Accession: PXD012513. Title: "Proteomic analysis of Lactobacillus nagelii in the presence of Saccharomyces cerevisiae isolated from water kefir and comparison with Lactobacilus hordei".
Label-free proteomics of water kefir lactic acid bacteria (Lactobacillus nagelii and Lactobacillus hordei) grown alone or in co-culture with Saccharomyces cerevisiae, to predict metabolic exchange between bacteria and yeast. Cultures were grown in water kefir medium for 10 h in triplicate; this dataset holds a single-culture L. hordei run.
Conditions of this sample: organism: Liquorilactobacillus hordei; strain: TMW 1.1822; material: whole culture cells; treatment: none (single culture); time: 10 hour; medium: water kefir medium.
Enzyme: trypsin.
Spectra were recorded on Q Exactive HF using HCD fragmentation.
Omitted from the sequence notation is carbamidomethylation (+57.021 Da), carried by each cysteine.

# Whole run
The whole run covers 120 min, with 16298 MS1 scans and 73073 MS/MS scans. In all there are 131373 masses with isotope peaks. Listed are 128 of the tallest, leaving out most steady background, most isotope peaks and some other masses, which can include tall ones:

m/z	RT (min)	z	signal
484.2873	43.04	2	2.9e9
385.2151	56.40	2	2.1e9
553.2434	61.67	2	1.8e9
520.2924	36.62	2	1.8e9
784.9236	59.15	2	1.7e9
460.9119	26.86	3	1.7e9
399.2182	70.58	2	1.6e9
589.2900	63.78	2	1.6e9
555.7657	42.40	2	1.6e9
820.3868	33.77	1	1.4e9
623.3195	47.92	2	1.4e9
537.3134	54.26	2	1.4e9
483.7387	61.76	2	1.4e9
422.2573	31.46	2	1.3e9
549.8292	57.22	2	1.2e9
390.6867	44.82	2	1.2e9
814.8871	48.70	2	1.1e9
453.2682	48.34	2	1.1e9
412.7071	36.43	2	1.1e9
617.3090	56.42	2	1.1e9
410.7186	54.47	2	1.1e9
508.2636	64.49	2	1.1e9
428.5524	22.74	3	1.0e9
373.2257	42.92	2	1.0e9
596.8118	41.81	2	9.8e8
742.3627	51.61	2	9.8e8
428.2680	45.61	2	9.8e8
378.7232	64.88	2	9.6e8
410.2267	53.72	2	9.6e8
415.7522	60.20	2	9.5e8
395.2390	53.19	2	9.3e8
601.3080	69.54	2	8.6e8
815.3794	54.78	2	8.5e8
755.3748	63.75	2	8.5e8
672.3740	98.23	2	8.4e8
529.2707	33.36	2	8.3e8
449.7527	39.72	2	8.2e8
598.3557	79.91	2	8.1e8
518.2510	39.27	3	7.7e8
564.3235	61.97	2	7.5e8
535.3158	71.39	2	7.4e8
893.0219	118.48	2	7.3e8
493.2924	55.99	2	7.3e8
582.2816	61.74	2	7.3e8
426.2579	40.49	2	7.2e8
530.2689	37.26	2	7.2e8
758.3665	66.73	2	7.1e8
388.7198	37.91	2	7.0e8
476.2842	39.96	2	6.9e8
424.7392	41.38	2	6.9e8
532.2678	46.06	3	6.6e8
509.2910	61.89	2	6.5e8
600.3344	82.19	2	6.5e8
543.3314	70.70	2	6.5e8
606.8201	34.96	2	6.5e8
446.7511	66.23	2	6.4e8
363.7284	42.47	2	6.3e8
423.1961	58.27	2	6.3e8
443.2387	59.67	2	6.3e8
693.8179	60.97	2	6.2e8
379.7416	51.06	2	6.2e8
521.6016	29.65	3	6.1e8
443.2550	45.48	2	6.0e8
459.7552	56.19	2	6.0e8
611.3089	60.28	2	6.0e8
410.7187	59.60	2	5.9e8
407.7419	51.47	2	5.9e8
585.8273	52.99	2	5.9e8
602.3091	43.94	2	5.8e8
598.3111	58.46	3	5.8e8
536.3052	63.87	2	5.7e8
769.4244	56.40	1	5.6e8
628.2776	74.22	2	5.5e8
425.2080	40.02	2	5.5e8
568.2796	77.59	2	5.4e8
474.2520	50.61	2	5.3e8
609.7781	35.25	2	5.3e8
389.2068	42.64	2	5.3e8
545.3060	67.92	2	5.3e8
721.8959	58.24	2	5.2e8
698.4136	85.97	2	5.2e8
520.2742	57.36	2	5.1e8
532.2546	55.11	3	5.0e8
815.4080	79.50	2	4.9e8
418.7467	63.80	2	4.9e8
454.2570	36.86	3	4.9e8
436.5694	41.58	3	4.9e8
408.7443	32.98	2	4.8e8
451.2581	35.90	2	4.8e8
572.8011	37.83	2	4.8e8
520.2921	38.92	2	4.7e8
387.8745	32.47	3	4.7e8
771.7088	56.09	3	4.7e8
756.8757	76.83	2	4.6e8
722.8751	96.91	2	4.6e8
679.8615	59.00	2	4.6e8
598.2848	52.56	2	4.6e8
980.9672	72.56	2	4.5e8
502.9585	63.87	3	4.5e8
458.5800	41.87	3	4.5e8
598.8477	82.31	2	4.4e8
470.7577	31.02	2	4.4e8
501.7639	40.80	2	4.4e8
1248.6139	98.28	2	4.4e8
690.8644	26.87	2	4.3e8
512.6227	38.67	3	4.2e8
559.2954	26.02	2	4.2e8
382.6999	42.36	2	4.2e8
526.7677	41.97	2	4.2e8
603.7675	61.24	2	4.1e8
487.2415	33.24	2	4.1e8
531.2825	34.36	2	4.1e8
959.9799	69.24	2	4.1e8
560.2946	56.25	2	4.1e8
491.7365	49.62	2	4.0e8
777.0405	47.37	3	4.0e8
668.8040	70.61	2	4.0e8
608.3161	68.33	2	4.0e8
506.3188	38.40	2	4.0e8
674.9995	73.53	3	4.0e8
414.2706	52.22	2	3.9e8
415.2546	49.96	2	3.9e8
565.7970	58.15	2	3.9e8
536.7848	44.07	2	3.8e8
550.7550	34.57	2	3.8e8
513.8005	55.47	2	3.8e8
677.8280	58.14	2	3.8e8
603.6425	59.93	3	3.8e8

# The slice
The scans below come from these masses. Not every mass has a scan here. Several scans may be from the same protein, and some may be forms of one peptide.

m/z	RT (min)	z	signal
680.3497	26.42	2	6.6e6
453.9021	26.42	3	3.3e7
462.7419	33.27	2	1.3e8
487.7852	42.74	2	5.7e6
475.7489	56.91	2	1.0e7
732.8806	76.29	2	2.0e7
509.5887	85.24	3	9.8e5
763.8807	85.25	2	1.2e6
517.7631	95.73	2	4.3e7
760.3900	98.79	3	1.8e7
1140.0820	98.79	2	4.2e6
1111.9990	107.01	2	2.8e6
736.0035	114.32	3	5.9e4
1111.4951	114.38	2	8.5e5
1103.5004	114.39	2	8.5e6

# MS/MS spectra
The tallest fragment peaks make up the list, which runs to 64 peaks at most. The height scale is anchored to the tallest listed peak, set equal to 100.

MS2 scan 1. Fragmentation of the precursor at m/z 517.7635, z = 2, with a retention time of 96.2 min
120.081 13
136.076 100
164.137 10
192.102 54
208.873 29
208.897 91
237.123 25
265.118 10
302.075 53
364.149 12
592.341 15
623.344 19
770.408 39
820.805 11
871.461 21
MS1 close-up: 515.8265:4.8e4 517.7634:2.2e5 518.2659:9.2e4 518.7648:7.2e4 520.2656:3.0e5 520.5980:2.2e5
Proposed sequence: YTFTDFLK
Assignment confidence: 0.90
Ion assignments:
- 623.344: y5
- 770.408: y6 +F
- 871.461: y7 +T
- 265.118: b2 +YT
- 237.123: a2
- 364.149: internal FTD
- 120.081: F immonium
- 136.076: Y immonium

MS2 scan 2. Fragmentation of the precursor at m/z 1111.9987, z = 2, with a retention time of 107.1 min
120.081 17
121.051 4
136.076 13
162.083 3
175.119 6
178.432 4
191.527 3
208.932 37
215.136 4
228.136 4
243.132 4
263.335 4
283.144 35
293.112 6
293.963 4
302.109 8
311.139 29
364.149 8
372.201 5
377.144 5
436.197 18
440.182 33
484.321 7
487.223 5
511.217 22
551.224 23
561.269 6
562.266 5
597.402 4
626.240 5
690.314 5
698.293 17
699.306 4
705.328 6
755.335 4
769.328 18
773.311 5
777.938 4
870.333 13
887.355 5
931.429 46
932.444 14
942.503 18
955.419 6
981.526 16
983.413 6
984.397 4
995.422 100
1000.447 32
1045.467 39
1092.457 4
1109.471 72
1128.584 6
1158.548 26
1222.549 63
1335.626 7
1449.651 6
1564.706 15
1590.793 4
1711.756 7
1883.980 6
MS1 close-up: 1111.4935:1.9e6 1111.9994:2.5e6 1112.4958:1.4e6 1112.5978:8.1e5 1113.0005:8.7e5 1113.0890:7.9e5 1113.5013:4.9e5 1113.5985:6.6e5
Proposed sequence: FYEAFDNIINPEAFDNM[+15.9949]R via the M+1 peak
Assignment confidence: 0.99
Ion assignments:
- 175.119: y1 +R
- 436.197: y3 +NM[+15.9949]
- 551.224: y4 +D
- 698.293: y5 +F
- 769.328: y6 +A
- 995.422: y8 +PE
- 1109.471: y9 +N
- 1222.549: y10 +I
- 1335.626: y11 +I
- 1564.706: y13 +DN
- 1711.756: y14 +F
- 311.139: b2 +FY
- 440.182: b3 +E
- 511.217: b4 +A
- 773.311: b6 +FD
- 887.355: b7 +N
- 1000.447: b8 +I
- 372.201: y3-CH4SO
- 487.223: y4-CH4SO
- 705.328: y6-CH4SO
- 931.429: y8-CH4SO
- 1045.467: y9-CH4SO
- 1158.548: y10-CH4SO
- 870.333: b7-NH3
- 983.413: b8-NH3
- 283.144: a2
- 228.136: internal NI
- 293.112: internal YE
- 364.149: internal YEA
- 377.144: internal FDN
- 120.081: F immonium
- 136.076: Y immonium

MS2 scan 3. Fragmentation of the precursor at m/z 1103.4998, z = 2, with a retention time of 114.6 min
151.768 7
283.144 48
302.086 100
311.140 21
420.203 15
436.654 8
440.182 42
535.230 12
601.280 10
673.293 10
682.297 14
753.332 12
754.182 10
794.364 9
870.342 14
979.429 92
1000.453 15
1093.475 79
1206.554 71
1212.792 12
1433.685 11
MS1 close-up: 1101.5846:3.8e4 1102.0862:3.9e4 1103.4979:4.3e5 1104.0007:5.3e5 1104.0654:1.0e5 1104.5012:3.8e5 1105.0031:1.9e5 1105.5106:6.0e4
Proposed sequence: FYEAFDNIINPEAFDNMR
Assignment confidence: 0.99
Ion assignments:
- 420.203: y3 +NMR
- 535.230: y4 +D
- 682.297: y5 +F
- 753.332: y6 +A
- 979.429: y8 +PE
- 1093.475: y9 +N
- 1206.554: y10 +I
- 1433.685: y12 +NI
- 311.140: b2 +FY
- 440.182: b3 +E
- 283.144: a2

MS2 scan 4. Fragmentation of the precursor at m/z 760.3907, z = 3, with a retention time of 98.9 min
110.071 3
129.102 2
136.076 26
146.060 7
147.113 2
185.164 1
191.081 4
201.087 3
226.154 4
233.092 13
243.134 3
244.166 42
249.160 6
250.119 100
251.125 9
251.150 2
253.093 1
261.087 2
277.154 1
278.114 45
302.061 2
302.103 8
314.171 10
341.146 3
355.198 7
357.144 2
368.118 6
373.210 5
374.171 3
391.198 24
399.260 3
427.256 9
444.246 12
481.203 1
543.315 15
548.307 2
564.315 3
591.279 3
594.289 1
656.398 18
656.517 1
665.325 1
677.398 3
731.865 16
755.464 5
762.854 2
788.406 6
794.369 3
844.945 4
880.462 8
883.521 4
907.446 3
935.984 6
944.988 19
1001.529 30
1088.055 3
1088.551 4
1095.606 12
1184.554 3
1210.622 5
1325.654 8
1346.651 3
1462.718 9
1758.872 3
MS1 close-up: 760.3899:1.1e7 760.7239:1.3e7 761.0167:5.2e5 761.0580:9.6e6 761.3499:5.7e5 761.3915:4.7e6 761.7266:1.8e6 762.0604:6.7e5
Proposed sequence: NYIEALIHDDPDQVIVAEPK
Assignment confidence: 0.99
Ion assignments:
- 147.113: y1 +K
- 244.166: y2 +P
- 373.210: y3 +E
- 444.246: y4 +A
- 543.315: y5 +V
- 656.398: y6 +I
- 755.464: y7 +V
- 883.521: y8 +Q
- 1095.606: y10 +PD
- 548.307: y10 2+
- 1210.622: y11 +D
- 1325.654: y12 +D
- 1462.718: y13 +H
- 731.865: y13 2+
- 788.406: y14 2+ +I
- 844.945: y15 2+ +L
- 880.462: y16 2+ +A
- 944.988: y17 2+ +E
- 1001.529: y18 2+ +I
- 278.114: b2 +NY
- 391.198: b3 +I
- 591.279: b5 +EA
- 1184.554: b10
- 762.854: b13 2+ +PDQ
- 129.102: y1-H2O
- 226.154: y2-H2O
- 355.198: y3-H2O
- 935.984: y17-H2O 2+
- 261.087: b2-NH3
- 374.171: b3-NH3
- 250.119: a2
- 201.087: internal EA
- 243.134: internal IE
- 249.160: internal YI-CO
- 251.150: internal IH
- 253.093: internal HD
- 277.154: internal YI
- 314.171: internal IEA
- 341.146: internal PDQ
- 368.118: internal HDD
- 427.256: internal IEAL
- 481.203: internal IHDD
- 110.071: H immonium
- 136.076: Y immonium

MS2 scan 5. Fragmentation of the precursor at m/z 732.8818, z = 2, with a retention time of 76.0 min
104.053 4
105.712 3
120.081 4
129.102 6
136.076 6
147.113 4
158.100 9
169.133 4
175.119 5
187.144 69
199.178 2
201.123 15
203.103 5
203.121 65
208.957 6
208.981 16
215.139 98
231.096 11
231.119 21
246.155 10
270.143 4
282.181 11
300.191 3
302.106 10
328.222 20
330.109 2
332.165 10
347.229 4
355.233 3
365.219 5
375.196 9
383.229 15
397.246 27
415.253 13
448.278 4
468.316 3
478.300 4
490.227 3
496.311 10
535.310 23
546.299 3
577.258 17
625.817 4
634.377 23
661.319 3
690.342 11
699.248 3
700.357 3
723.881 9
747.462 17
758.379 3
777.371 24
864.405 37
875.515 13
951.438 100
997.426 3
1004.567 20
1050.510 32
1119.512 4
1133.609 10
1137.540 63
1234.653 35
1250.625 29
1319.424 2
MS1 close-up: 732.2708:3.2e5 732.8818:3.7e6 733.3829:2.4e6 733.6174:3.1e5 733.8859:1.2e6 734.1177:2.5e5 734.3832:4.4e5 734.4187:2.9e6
Proposed sequence: TLLSVSSSLSDEAR
Assignment confidence: 0.99
Ion assignments:
- 175.119: y1 +R
- 246.155: y2 +A
- 375.196: y3 +E
- 490.227: y4 +D
- 577.258: y5 +S
- 690.342: y6 +L
- 777.371: y7 +S
- 864.405: y8 +S
- 951.438: y9 +S
- 1050.510: y10 +V
- 1137.540: y11 +S
- 1250.625: y12 +L
- 625.817: y12 2+
- 215.139: b2 +TL
- 328.222: b3 +L
- 415.253: b4 +S
- 1119.512: y11-H2O
- 397.246: b4-H2O
- 496.311: b5-H2O
- 187.144: a2
- 723.881: prec-H2O 2+
- 201.123: internal LS
- 282.181: internal LSV-H2O
- 300.191: internal LSV

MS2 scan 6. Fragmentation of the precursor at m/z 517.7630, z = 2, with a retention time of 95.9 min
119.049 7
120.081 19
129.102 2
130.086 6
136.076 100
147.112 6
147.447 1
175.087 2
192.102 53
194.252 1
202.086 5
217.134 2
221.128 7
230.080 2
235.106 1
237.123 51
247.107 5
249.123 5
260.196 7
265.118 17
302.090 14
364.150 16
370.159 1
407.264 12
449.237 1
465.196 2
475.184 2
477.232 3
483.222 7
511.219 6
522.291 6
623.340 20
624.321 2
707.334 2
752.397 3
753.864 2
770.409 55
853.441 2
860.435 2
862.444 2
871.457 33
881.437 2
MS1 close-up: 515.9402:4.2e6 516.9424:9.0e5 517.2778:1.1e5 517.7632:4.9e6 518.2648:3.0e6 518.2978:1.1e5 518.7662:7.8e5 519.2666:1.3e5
Same precursor as scan 1 and at about the same time. Shared peaks include scan 1's b2, y5, y6 and y7.
Proposed sequence: YTFTDFLK
Assignment confidence: 0.99
Ion assignments:
- 147.112: y1 +K
- 260.196: y2 +L
- 407.264: y3 +F
- 522.291: y4 +D
- 623.340: y5 +T
- 770.409: y6 +F
- 871.457: y7 +T
- 265.118: b2 +YT
- 129.102: y1-H2O
- 130.086: y1-NH3
- 752.397: y6-H2O
- 853.441: y7-H2O
- 247.107: b2-H2O
- 237.123: a2
- 221.128: internal TF-CO
- 249.123: internal TF
- 364.150: internal FTD
- 465.196: internal TFTD
- 477.232: internal TDFL
- 511.219: internal FTDF
- 120.081: F immonium
- 136.076: Y immonium

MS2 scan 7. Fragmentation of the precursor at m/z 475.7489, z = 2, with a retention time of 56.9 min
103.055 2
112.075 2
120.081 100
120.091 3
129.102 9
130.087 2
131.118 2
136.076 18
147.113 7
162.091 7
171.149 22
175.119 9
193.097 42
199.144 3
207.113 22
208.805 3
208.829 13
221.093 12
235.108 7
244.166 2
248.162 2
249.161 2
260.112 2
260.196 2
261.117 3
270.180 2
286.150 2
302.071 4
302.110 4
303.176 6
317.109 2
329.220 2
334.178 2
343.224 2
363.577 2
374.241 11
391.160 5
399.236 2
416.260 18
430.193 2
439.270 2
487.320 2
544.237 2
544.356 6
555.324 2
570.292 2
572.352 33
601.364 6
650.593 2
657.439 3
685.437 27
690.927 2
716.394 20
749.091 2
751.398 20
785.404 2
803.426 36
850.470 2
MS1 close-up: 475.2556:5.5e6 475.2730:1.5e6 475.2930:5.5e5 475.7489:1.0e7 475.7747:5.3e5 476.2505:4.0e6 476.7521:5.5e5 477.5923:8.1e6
Proposed sequence: FSDNINLK
Assignment confidence: 0.99
Ion assignments:
- 147.113: y1 +K
- 260.196: y2 +L
- 374.241: y3 +N
- 487.320: y4 +I
- 244.166: y4 2+
- 601.364: y5 +N
- 716.394: y6 +D
- 803.426: y7 +S
- 235.108: b2 +FS
- 129.102: y1-H2O
- 130.087: y1-NH3
- 207.113: a2
- 317.109: internal SDN
- 430.193: internal SDNI
- 120.081: F immonium

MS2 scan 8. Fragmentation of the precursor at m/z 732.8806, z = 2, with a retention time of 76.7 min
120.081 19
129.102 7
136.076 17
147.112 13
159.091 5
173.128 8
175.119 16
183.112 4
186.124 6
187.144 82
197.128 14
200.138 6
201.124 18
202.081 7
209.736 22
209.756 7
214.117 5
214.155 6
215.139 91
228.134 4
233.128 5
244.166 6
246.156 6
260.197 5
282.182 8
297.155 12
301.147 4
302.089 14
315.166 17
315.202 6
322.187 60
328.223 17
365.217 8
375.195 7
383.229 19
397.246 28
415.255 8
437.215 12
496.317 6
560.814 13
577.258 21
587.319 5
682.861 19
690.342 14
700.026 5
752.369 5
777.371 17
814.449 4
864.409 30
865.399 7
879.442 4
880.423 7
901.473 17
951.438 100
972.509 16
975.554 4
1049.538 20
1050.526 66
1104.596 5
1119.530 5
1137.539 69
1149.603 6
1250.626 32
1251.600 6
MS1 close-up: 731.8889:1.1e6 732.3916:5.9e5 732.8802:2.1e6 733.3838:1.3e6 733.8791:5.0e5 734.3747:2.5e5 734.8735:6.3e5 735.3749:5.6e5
The same precursor as scan 5. Recurring here: that scan's y3, y5, y6, y7, y8, y9, y11 and y12.
Proposed sequence: TLLSVSSSLSDEAR
Assignment confidence: 0.99
Ion assignments:
- 175.119: y1 +R
- 246.156: y2 +A
- 375.195: y3 +E
- 577.258: y5 +SD
- 690.342: y6 +L
- 777.371: y7 +S
- 864.409: y8 +S
- 951.438: y9 +S
- 1137.539: y11 +SV
- 1250.626: y12 +L
- 215.139: b2 +TL
- 328.223: b3 +L
- 415.255: b4 +S
- 1119.530: y11-H2O
- 197.128: b2-H2O
- 397.246: b4-H2O
- 496.317: b5-H2O
- 187.144: a2
- 173.128: internal LS-CO
- 183.112: internal LS-H2O
- 201.124: internal LS

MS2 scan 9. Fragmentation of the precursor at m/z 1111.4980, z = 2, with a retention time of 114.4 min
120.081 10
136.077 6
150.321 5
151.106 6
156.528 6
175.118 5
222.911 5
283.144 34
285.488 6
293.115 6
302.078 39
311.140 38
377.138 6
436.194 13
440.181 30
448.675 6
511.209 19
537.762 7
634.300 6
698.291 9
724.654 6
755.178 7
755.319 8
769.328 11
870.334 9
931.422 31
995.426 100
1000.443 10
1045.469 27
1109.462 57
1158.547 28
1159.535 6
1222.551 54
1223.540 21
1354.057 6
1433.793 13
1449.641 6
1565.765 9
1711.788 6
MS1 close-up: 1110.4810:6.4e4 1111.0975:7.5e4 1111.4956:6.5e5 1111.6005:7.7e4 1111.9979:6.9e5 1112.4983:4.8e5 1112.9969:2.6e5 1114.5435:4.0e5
Against scan 3, this peptide measures about 16.00 Da heavier. Recurring here: scan 3's b2 and b3. Moved by the same mass: that scan's y3 to 436.194, y5 to 698.291, y6 to 769.328, y8 to 995.426, y9 to 1109.462.
Proposed sequence: FYEAFDNIINPEAFDNM[+15.9949]R
Assignment confidence: 0.99
Ion assignments:
- 175.118: y1 +R
- 436.194: y3 +NM[+15.9949]
- 698.291: y5 +FD
- 769.328: y6 +A
- 995.426: y8 +PE
- 1109.462: y9 +N
- 1222.551: y10 +I
- 1711.788: y14
- 311.140: b2 +FY
- 440.181: b3 +E
- 511.209: b4 +A
- 1000.443: b8
- 931.422: y8-CH4SO
- 1045.469: y9-CH4SO
- 1158.547: y10-CH4SO
- 870.334: b7-NH3
- 283.144: a2
- 293.115: internal YE
- 120.081: F immonium
- 136.077: Y immonium

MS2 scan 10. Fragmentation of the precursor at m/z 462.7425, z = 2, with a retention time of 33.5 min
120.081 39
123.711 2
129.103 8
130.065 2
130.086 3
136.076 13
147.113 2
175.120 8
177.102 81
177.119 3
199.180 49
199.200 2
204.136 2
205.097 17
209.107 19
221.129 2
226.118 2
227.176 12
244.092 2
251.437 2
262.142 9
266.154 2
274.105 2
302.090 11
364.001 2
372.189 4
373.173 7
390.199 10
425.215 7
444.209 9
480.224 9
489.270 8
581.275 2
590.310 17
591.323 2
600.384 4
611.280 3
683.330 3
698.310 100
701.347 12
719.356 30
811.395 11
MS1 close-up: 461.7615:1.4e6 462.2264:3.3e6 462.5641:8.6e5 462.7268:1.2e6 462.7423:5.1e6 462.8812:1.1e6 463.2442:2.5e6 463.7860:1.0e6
Proposed sequence: IISGEYSR
Assignment confidence: 0.80
Other possibilities: something else 0.20
Ion assignments:
- 175.120: y1 +R
- 425.215: y3 +YS
- 611.280: y5 +GE
- 698.310: y6 +S
- 811.395: y7 +I
- 227.176: b2 +II
- 199.180: a2
- 274.105: internal SGE
- 136.076: Y immonium

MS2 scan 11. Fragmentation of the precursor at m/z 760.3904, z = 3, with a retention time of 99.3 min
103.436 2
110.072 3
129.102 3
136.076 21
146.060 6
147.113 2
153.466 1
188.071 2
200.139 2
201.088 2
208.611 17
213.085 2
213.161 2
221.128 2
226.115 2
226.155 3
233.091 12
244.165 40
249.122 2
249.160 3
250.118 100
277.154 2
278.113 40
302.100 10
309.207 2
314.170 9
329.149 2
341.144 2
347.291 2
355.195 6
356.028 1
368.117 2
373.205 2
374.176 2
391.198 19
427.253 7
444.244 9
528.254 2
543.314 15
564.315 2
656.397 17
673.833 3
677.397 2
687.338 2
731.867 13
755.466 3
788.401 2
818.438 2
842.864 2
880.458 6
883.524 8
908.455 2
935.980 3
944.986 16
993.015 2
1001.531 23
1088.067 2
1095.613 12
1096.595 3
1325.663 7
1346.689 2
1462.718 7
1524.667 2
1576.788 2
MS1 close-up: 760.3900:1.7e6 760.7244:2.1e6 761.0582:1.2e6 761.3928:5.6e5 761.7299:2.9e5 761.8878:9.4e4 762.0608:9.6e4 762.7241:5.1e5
The same precursor as scan 4 and at about the same time. Shared peaks include scan 4's y10, y12, y13, y13 2+, y14 2+, y16 2+, y17 2+ and y18 2+.
Proposed sequence: NYIEALIHDDPDQVIVAEPK
Assignment confidence: 0.99
Ion assignments:
- 147.113: y1 +K
- 244.165: y2 +P
- 373.205: y3 +E
- 444.244: y4 +A
- 543.314: y5 +V
- 656.397: y6 +I
- 755.466: y7 +V
- 883.524: y8 +Q
- 1095.613: y10 +PD
- 1325.663: y12 +DD
- 1462.718: y13 +H
- 731.867: y13 2+
- 788.401: y14 2+ +I
- 880.458: y16 2+ +AL
- 944.986: y17 2+ +E
- 1001.531: y18 2+ +I
- 278.113: b2 +NY
- 391.198: b3 +I
- 129.102: y1-H2O
- 226.155: y2-H2O
- 355.195: y3-H2O
- 935.980: y17-H2O 2+
- 993.015: y18-NH3 2+
- 374.176: b3-NH3
- 687.338: b6-NH3
- 250.118: a2
- 201.088: internal EA
- 213.085: internal DP
- 213.161: internal VI
- 249.160: internal YI-CO
- 277.154: internal YI
- 314.170: internal IEA
- 341.144: internal PDQ
- 427.253: internal IEAL
- 110.072: H immonium
- 136.076: Y immonium

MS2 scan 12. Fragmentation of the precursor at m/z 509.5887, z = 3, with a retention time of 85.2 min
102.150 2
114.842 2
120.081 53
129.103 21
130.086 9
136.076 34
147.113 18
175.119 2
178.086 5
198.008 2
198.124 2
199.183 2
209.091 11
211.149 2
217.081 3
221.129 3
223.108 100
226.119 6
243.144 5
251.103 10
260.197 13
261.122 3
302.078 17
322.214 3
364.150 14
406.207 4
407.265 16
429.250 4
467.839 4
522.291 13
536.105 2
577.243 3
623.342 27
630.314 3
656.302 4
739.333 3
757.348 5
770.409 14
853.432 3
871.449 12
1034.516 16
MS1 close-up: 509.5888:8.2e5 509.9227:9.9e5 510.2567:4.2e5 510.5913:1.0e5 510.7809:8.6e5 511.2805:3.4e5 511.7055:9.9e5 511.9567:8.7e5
Against scan 1, the neutral mass is about 492.23 Da heavier. The peaks in common include that scan's y5, y6 and y7. Shifted by that mass: that scan's b2 to 757.348 (b6 here).
Proposed sequence: SYNKYTFTDFLK
Assignment confidence: 0.99
Ion assignments:
- 147.113: y1 +K
- 260.197: y2 +L
- 407.265: y3 +F
- 522.291: y4 +D
- 623.342: y5 +T
- 770.409: y6 +F
- 871.449: y7 +T
- 1034.516: y8 +Y
- 251.103: b2 +SY
- 656.302: b5 +NKY
- 757.348: b6 +T
- 129.103: y1-H2O
- 130.086: y1-NH3
- 853.432: y7-H2O
- 630.314: y10-NH3 2+
- 739.333: b6-H2O
- 223.108: a2
- 217.081: internal TD
- 243.144: internal NK
- 364.150: internal FTD
- 406.207: internal YNK
- 120.081: F immonium
- 136.076: Y immonium

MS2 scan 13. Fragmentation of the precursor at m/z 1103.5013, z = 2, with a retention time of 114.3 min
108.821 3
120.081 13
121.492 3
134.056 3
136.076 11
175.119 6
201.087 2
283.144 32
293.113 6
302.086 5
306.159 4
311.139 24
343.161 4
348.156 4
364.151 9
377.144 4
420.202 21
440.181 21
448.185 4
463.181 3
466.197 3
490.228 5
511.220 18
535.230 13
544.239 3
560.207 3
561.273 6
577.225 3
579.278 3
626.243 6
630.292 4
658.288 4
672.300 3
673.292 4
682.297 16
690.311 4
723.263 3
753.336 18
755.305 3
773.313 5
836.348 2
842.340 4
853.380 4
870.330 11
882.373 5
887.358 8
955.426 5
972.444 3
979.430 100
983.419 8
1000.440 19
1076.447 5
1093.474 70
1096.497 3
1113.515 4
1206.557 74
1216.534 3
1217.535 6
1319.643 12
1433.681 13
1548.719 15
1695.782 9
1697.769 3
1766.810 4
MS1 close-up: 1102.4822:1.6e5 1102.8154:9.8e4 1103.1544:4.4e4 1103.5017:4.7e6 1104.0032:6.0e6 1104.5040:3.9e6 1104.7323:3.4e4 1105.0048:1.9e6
The same precursor as scan 3 and at about the same time. The peaks in common include scan 3's y3, y4, y5, y6, y8, y9, y10 and y12.
Proposed sequence: FYEAFDNIINPEAFDNMR
Assignment confidence: 0.99
Ion assignments:
- 175.119: y1 +R
- 306.159: y2 +M
- 420.202: y3 +N
- 535.230: y4 +D
- 682.297: y5 +F
- 753.336: y6 +A
- 882.373: y7 +E
- 979.430: y8 +P
- 1093.474: y9 +N
- 1206.557: y10 +I
- 1319.643: y11 +I
- 1433.681: y12 +N
- 1548.719: y13 +D
- 1695.782: y14 +F
- 1766.810: y15 +A
- 311.139: b2 +FY
- 440.181: b3 +E
- 511.220: b4 +A
- 658.288: b5 +F
- 773.313: b6 +D
- 887.358: b7 +N
- 1000.440: b8 +I
- 1113.515: b9 +I
- 1076.447: y9-NH3
- 755.305: b6-H2O
- 870.330: b7-NH3
- 983.419: b8-NH3
- 1096.497: b9-NH3
- 283.144: a2
- 630.292: a5
- 972.444: a8
- 201.087: internal EA
- 293.113: internal YE
- 343.161: internal DNI
- 348.156: internal EAF
- 364.151: internal YEA
- 377.144: internal FDN
- 448.185: internal AFDN
- 463.181: internal EAFD
- 490.228: internal FDNI
- 120.081: F immonium
- 136.076: Y immonium

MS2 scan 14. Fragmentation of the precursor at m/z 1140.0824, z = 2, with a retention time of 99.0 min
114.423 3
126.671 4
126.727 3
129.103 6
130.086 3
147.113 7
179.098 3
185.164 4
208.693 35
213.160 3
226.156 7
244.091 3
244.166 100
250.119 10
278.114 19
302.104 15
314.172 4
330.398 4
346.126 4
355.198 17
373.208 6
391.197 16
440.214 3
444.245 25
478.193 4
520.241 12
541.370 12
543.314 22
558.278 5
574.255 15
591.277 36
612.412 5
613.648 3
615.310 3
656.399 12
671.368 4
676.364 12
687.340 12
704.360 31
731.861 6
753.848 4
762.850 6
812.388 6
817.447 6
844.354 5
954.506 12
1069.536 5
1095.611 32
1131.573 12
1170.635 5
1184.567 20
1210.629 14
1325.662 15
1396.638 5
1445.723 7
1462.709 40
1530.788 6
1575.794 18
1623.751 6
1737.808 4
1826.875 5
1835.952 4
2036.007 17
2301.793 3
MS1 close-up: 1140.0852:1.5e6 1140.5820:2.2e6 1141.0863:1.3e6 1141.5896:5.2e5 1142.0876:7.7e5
Same neutral mass as scan 4, at another charge and at about the same time. Recurring here: that scan's y4, y5, y6, y10, y11, y12, y13 and y13 2+.
Proposed sequence: NYIEALIHDDPDQVIVAEPK
Assignment confidence: 0.99
Ion assignments:
- 147.113: y1 +K
- 244.166: y2 +P
- 373.208: y3 +E
- 444.245: y4 +A
- 543.314: y5 +V
- 656.399: y6 +I
- 1095.611: y10
- 1210.629: y11 +D
- 1325.662: y12 +D
- 1462.709: y13 +H
- 731.861: y13 2+
- 1575.794: y14 +I
- 278.114: b2 +NY
- 391.197: b3 +I
- 520.241: b4 +E
- 591.277: b5 +A
- 704.360: b6 +L
- 817.447: b7 +I
- 954.506: b8 +H
- 1069.536: b9 +D
- 1184.567: b10 +D
- 1396.638: b12 +PD
- 762.850: b13 2+ +Q
- 1623.751: b14 +V
- 812.388: b14 2+
- 2036.007: b18
- 129.103: y1-H2O
- 130.086: y1-NH3
- 226.156: y2-H2O
- 355.198: y3-H2O
- 574.255: b5-NH3
- 687.340: b6-NH3
- 753.848: b13-H2O 2+
- 250.119: a2
- 676.364: a6
- 1131.573: prec-NH3 2+
- 185.164: internal VI-CO
- 213.160: internal VI
- 244.091: internal DQ
- 314.172: internal IEA
- 440.214: internal PDQV

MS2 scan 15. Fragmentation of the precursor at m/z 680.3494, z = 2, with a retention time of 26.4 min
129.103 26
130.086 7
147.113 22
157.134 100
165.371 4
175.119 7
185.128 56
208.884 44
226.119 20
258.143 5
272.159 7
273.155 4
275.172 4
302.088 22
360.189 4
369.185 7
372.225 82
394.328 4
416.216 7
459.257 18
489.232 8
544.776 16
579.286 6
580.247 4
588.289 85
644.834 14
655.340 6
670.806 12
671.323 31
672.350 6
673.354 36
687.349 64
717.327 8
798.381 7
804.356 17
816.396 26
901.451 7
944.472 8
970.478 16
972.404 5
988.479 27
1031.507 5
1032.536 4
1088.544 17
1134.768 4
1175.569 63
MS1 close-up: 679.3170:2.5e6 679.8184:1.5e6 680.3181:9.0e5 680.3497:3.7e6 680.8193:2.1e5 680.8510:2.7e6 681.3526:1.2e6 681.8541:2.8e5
Proposed sequence: AISGSKEPMSPQK
Assignment confidence: 0.99
Ion assignments:
- 147.113: y1 +K
- 275.172: y2 +Q
- 372.225: y3 +P
- 459.257: y4 +S
- 687.349: y6 +PM
- 816.396: y7 +E
- 1031.507: y9 +SK
- 1088.544: y10 +G
- 544.776: y10 2+
- 1175.569: y11 +S
- 588.289: y11 2+
- 644.834: y12 2+ +I
- 185.128: b2 +AI
- 272.159: b3 +S
- 416.216: b5 +GS
- 673.354: b7 +KE
- 901.451: b9 +PM
- 988.479: b10 +S
- 129.103: y1-H2O
- 130.086: y1-NH3
- 258.143: y2-NH3
- 798.381: y7-H2O
- 579.286: y11-H2O 2+
- 655.340: b7-H2O
- 970.478: b10-H2O
- 157.134: a2
- 226.119: internal PQ
- 273.155: internal GSK
- 360.189: internal SGSK

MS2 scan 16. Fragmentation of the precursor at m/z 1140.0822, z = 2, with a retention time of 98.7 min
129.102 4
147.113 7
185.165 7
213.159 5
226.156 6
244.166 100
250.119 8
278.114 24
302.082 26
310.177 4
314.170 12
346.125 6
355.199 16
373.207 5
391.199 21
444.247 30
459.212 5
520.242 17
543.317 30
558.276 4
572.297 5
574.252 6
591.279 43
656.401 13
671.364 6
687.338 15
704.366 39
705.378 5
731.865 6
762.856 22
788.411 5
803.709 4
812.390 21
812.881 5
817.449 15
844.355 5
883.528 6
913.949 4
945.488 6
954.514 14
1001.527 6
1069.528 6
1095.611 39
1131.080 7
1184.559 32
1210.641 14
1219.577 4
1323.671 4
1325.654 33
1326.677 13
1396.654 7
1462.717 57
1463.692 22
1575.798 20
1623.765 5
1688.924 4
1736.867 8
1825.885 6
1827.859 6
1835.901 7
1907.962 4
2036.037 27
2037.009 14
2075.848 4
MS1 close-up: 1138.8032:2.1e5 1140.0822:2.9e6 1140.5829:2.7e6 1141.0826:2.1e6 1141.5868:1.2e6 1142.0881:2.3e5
Same precursor as scan 14 and at about the same time. Shared peaks include that scan's y5, y6, y10, y11, y12, y13, y13 2+ and y14.
Proposed sequence: NYIEALIHDDPDQVIVAEPK
Assignment confidence: 0.99
Ion assignments:
- 147.113: y1 +K
- 244.166: y2 +P
- 373.207: y3 +E
- 444.247: y4 +A
- 543.317: y5 +V
- 656.401: y6 +I
- 883.528: y8 +QV
- 1095.611: y10 +PD
- 1210.641: y11 +D
- 1325.654: y12 +D
- 1462.717: y13 +H
- 731.865: y13 2+
- 1575.798: y14 +I
- 788.411: y14 2+
- 1001.527: y18 2+
- 278.114: b2 +NY
- 391.199: b3 +I
- 520.242: b4 +E
- 591.279: b5 +A
- 704.366: b6 +L
- 817.449: b7 +I
- 954.514: b8 +H
- 1069.528: b9 +D
- 1184.559: b10 +D
- 1396.654: b12 +PD
- 762.856: b13 2+ +Q
- 1623.765: b14 +V
- 812.390: b14 2+
- 1736.867: b15 +I
- 1835.901: b16 +V
- 2036.037: b18 +AE
- 129.102: y1-H2O
- 226.156: y2-H2O
- 355.199: y3-H2O
- 574.252: b5-NH3
- 687.338: b6-NH3
- 250.119: a2
- 1131.080: prec-H2O 2+
- 185.165: internal VI-CO
- 213.159: internal VI
- 314.170: internal IEA

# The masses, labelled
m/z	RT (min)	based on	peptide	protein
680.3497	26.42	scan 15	AISGSKEPMSPQK	Peptidase M13 (A0A3Q8CTP1)
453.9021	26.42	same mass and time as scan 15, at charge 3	AISGSKEPMSPQK	Peptidase M13 (A0A3Q8CTP1)
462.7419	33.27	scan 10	IISGEYSR (uncertain)	Peptidase M13 (A0A3Q8CTP1), if the peptide is right
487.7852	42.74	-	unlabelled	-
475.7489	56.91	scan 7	FSDNINLK	Peptidase M13 (A0A3Q8CTP1)
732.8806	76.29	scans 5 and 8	TLLSVSSSLSDEAR	Peptidase M13 (A0A3Q8CTP1)
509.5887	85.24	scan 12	SYNKYTFTDFLK	Peptidase M13 (A0A3Q8CTP1)
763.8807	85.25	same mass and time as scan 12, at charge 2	SYNKYTFTDFLK	Peptidase M13 (A0A3Q8CTP1)
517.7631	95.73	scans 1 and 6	YTFTDFLK	Peptidase M13 (A0A3Q8CTP1)
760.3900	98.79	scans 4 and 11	NYIEALIHDDPDQVIVAEPK	Peptidase M13 (A0A3Q8CTP1)
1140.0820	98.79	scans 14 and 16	NYIEALIHDDPDQVIVAEPK	Peptidase M13 (A0A3Q8CTP1)
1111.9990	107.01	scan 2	FYEAFDNIINPEAFDNM[+15.9949]R via the M+1 peak	Peptidase M13 (A0A3Q8CTP1)
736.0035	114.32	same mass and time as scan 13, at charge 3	FYEAFDNIINPEAFDNMR	Peptidase M13 (A0A3Q8CTP1)
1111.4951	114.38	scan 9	FYEAFDNIINPEAFDNM[+15.9949]R	Peptidase M13 (A0A3Q8CTP1)
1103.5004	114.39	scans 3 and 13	FYEAFDNIINPEAFDNMR	Peptidase M13 (A0A3Q8CTP1)

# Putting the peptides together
- Scans 1, 2, 3, 4, 5, 6, 7, 8, 9, 11, 12, 13, 14, 15 and 16: 7 peptides of Peptidase M13 (BSQ49_11725, A0A3Q8CTP1, Liquorilactobacillus hordei). These scans cover residues 217-274, 281-294 and 303-315 of its 635 residues. Scan 10 may belong here too.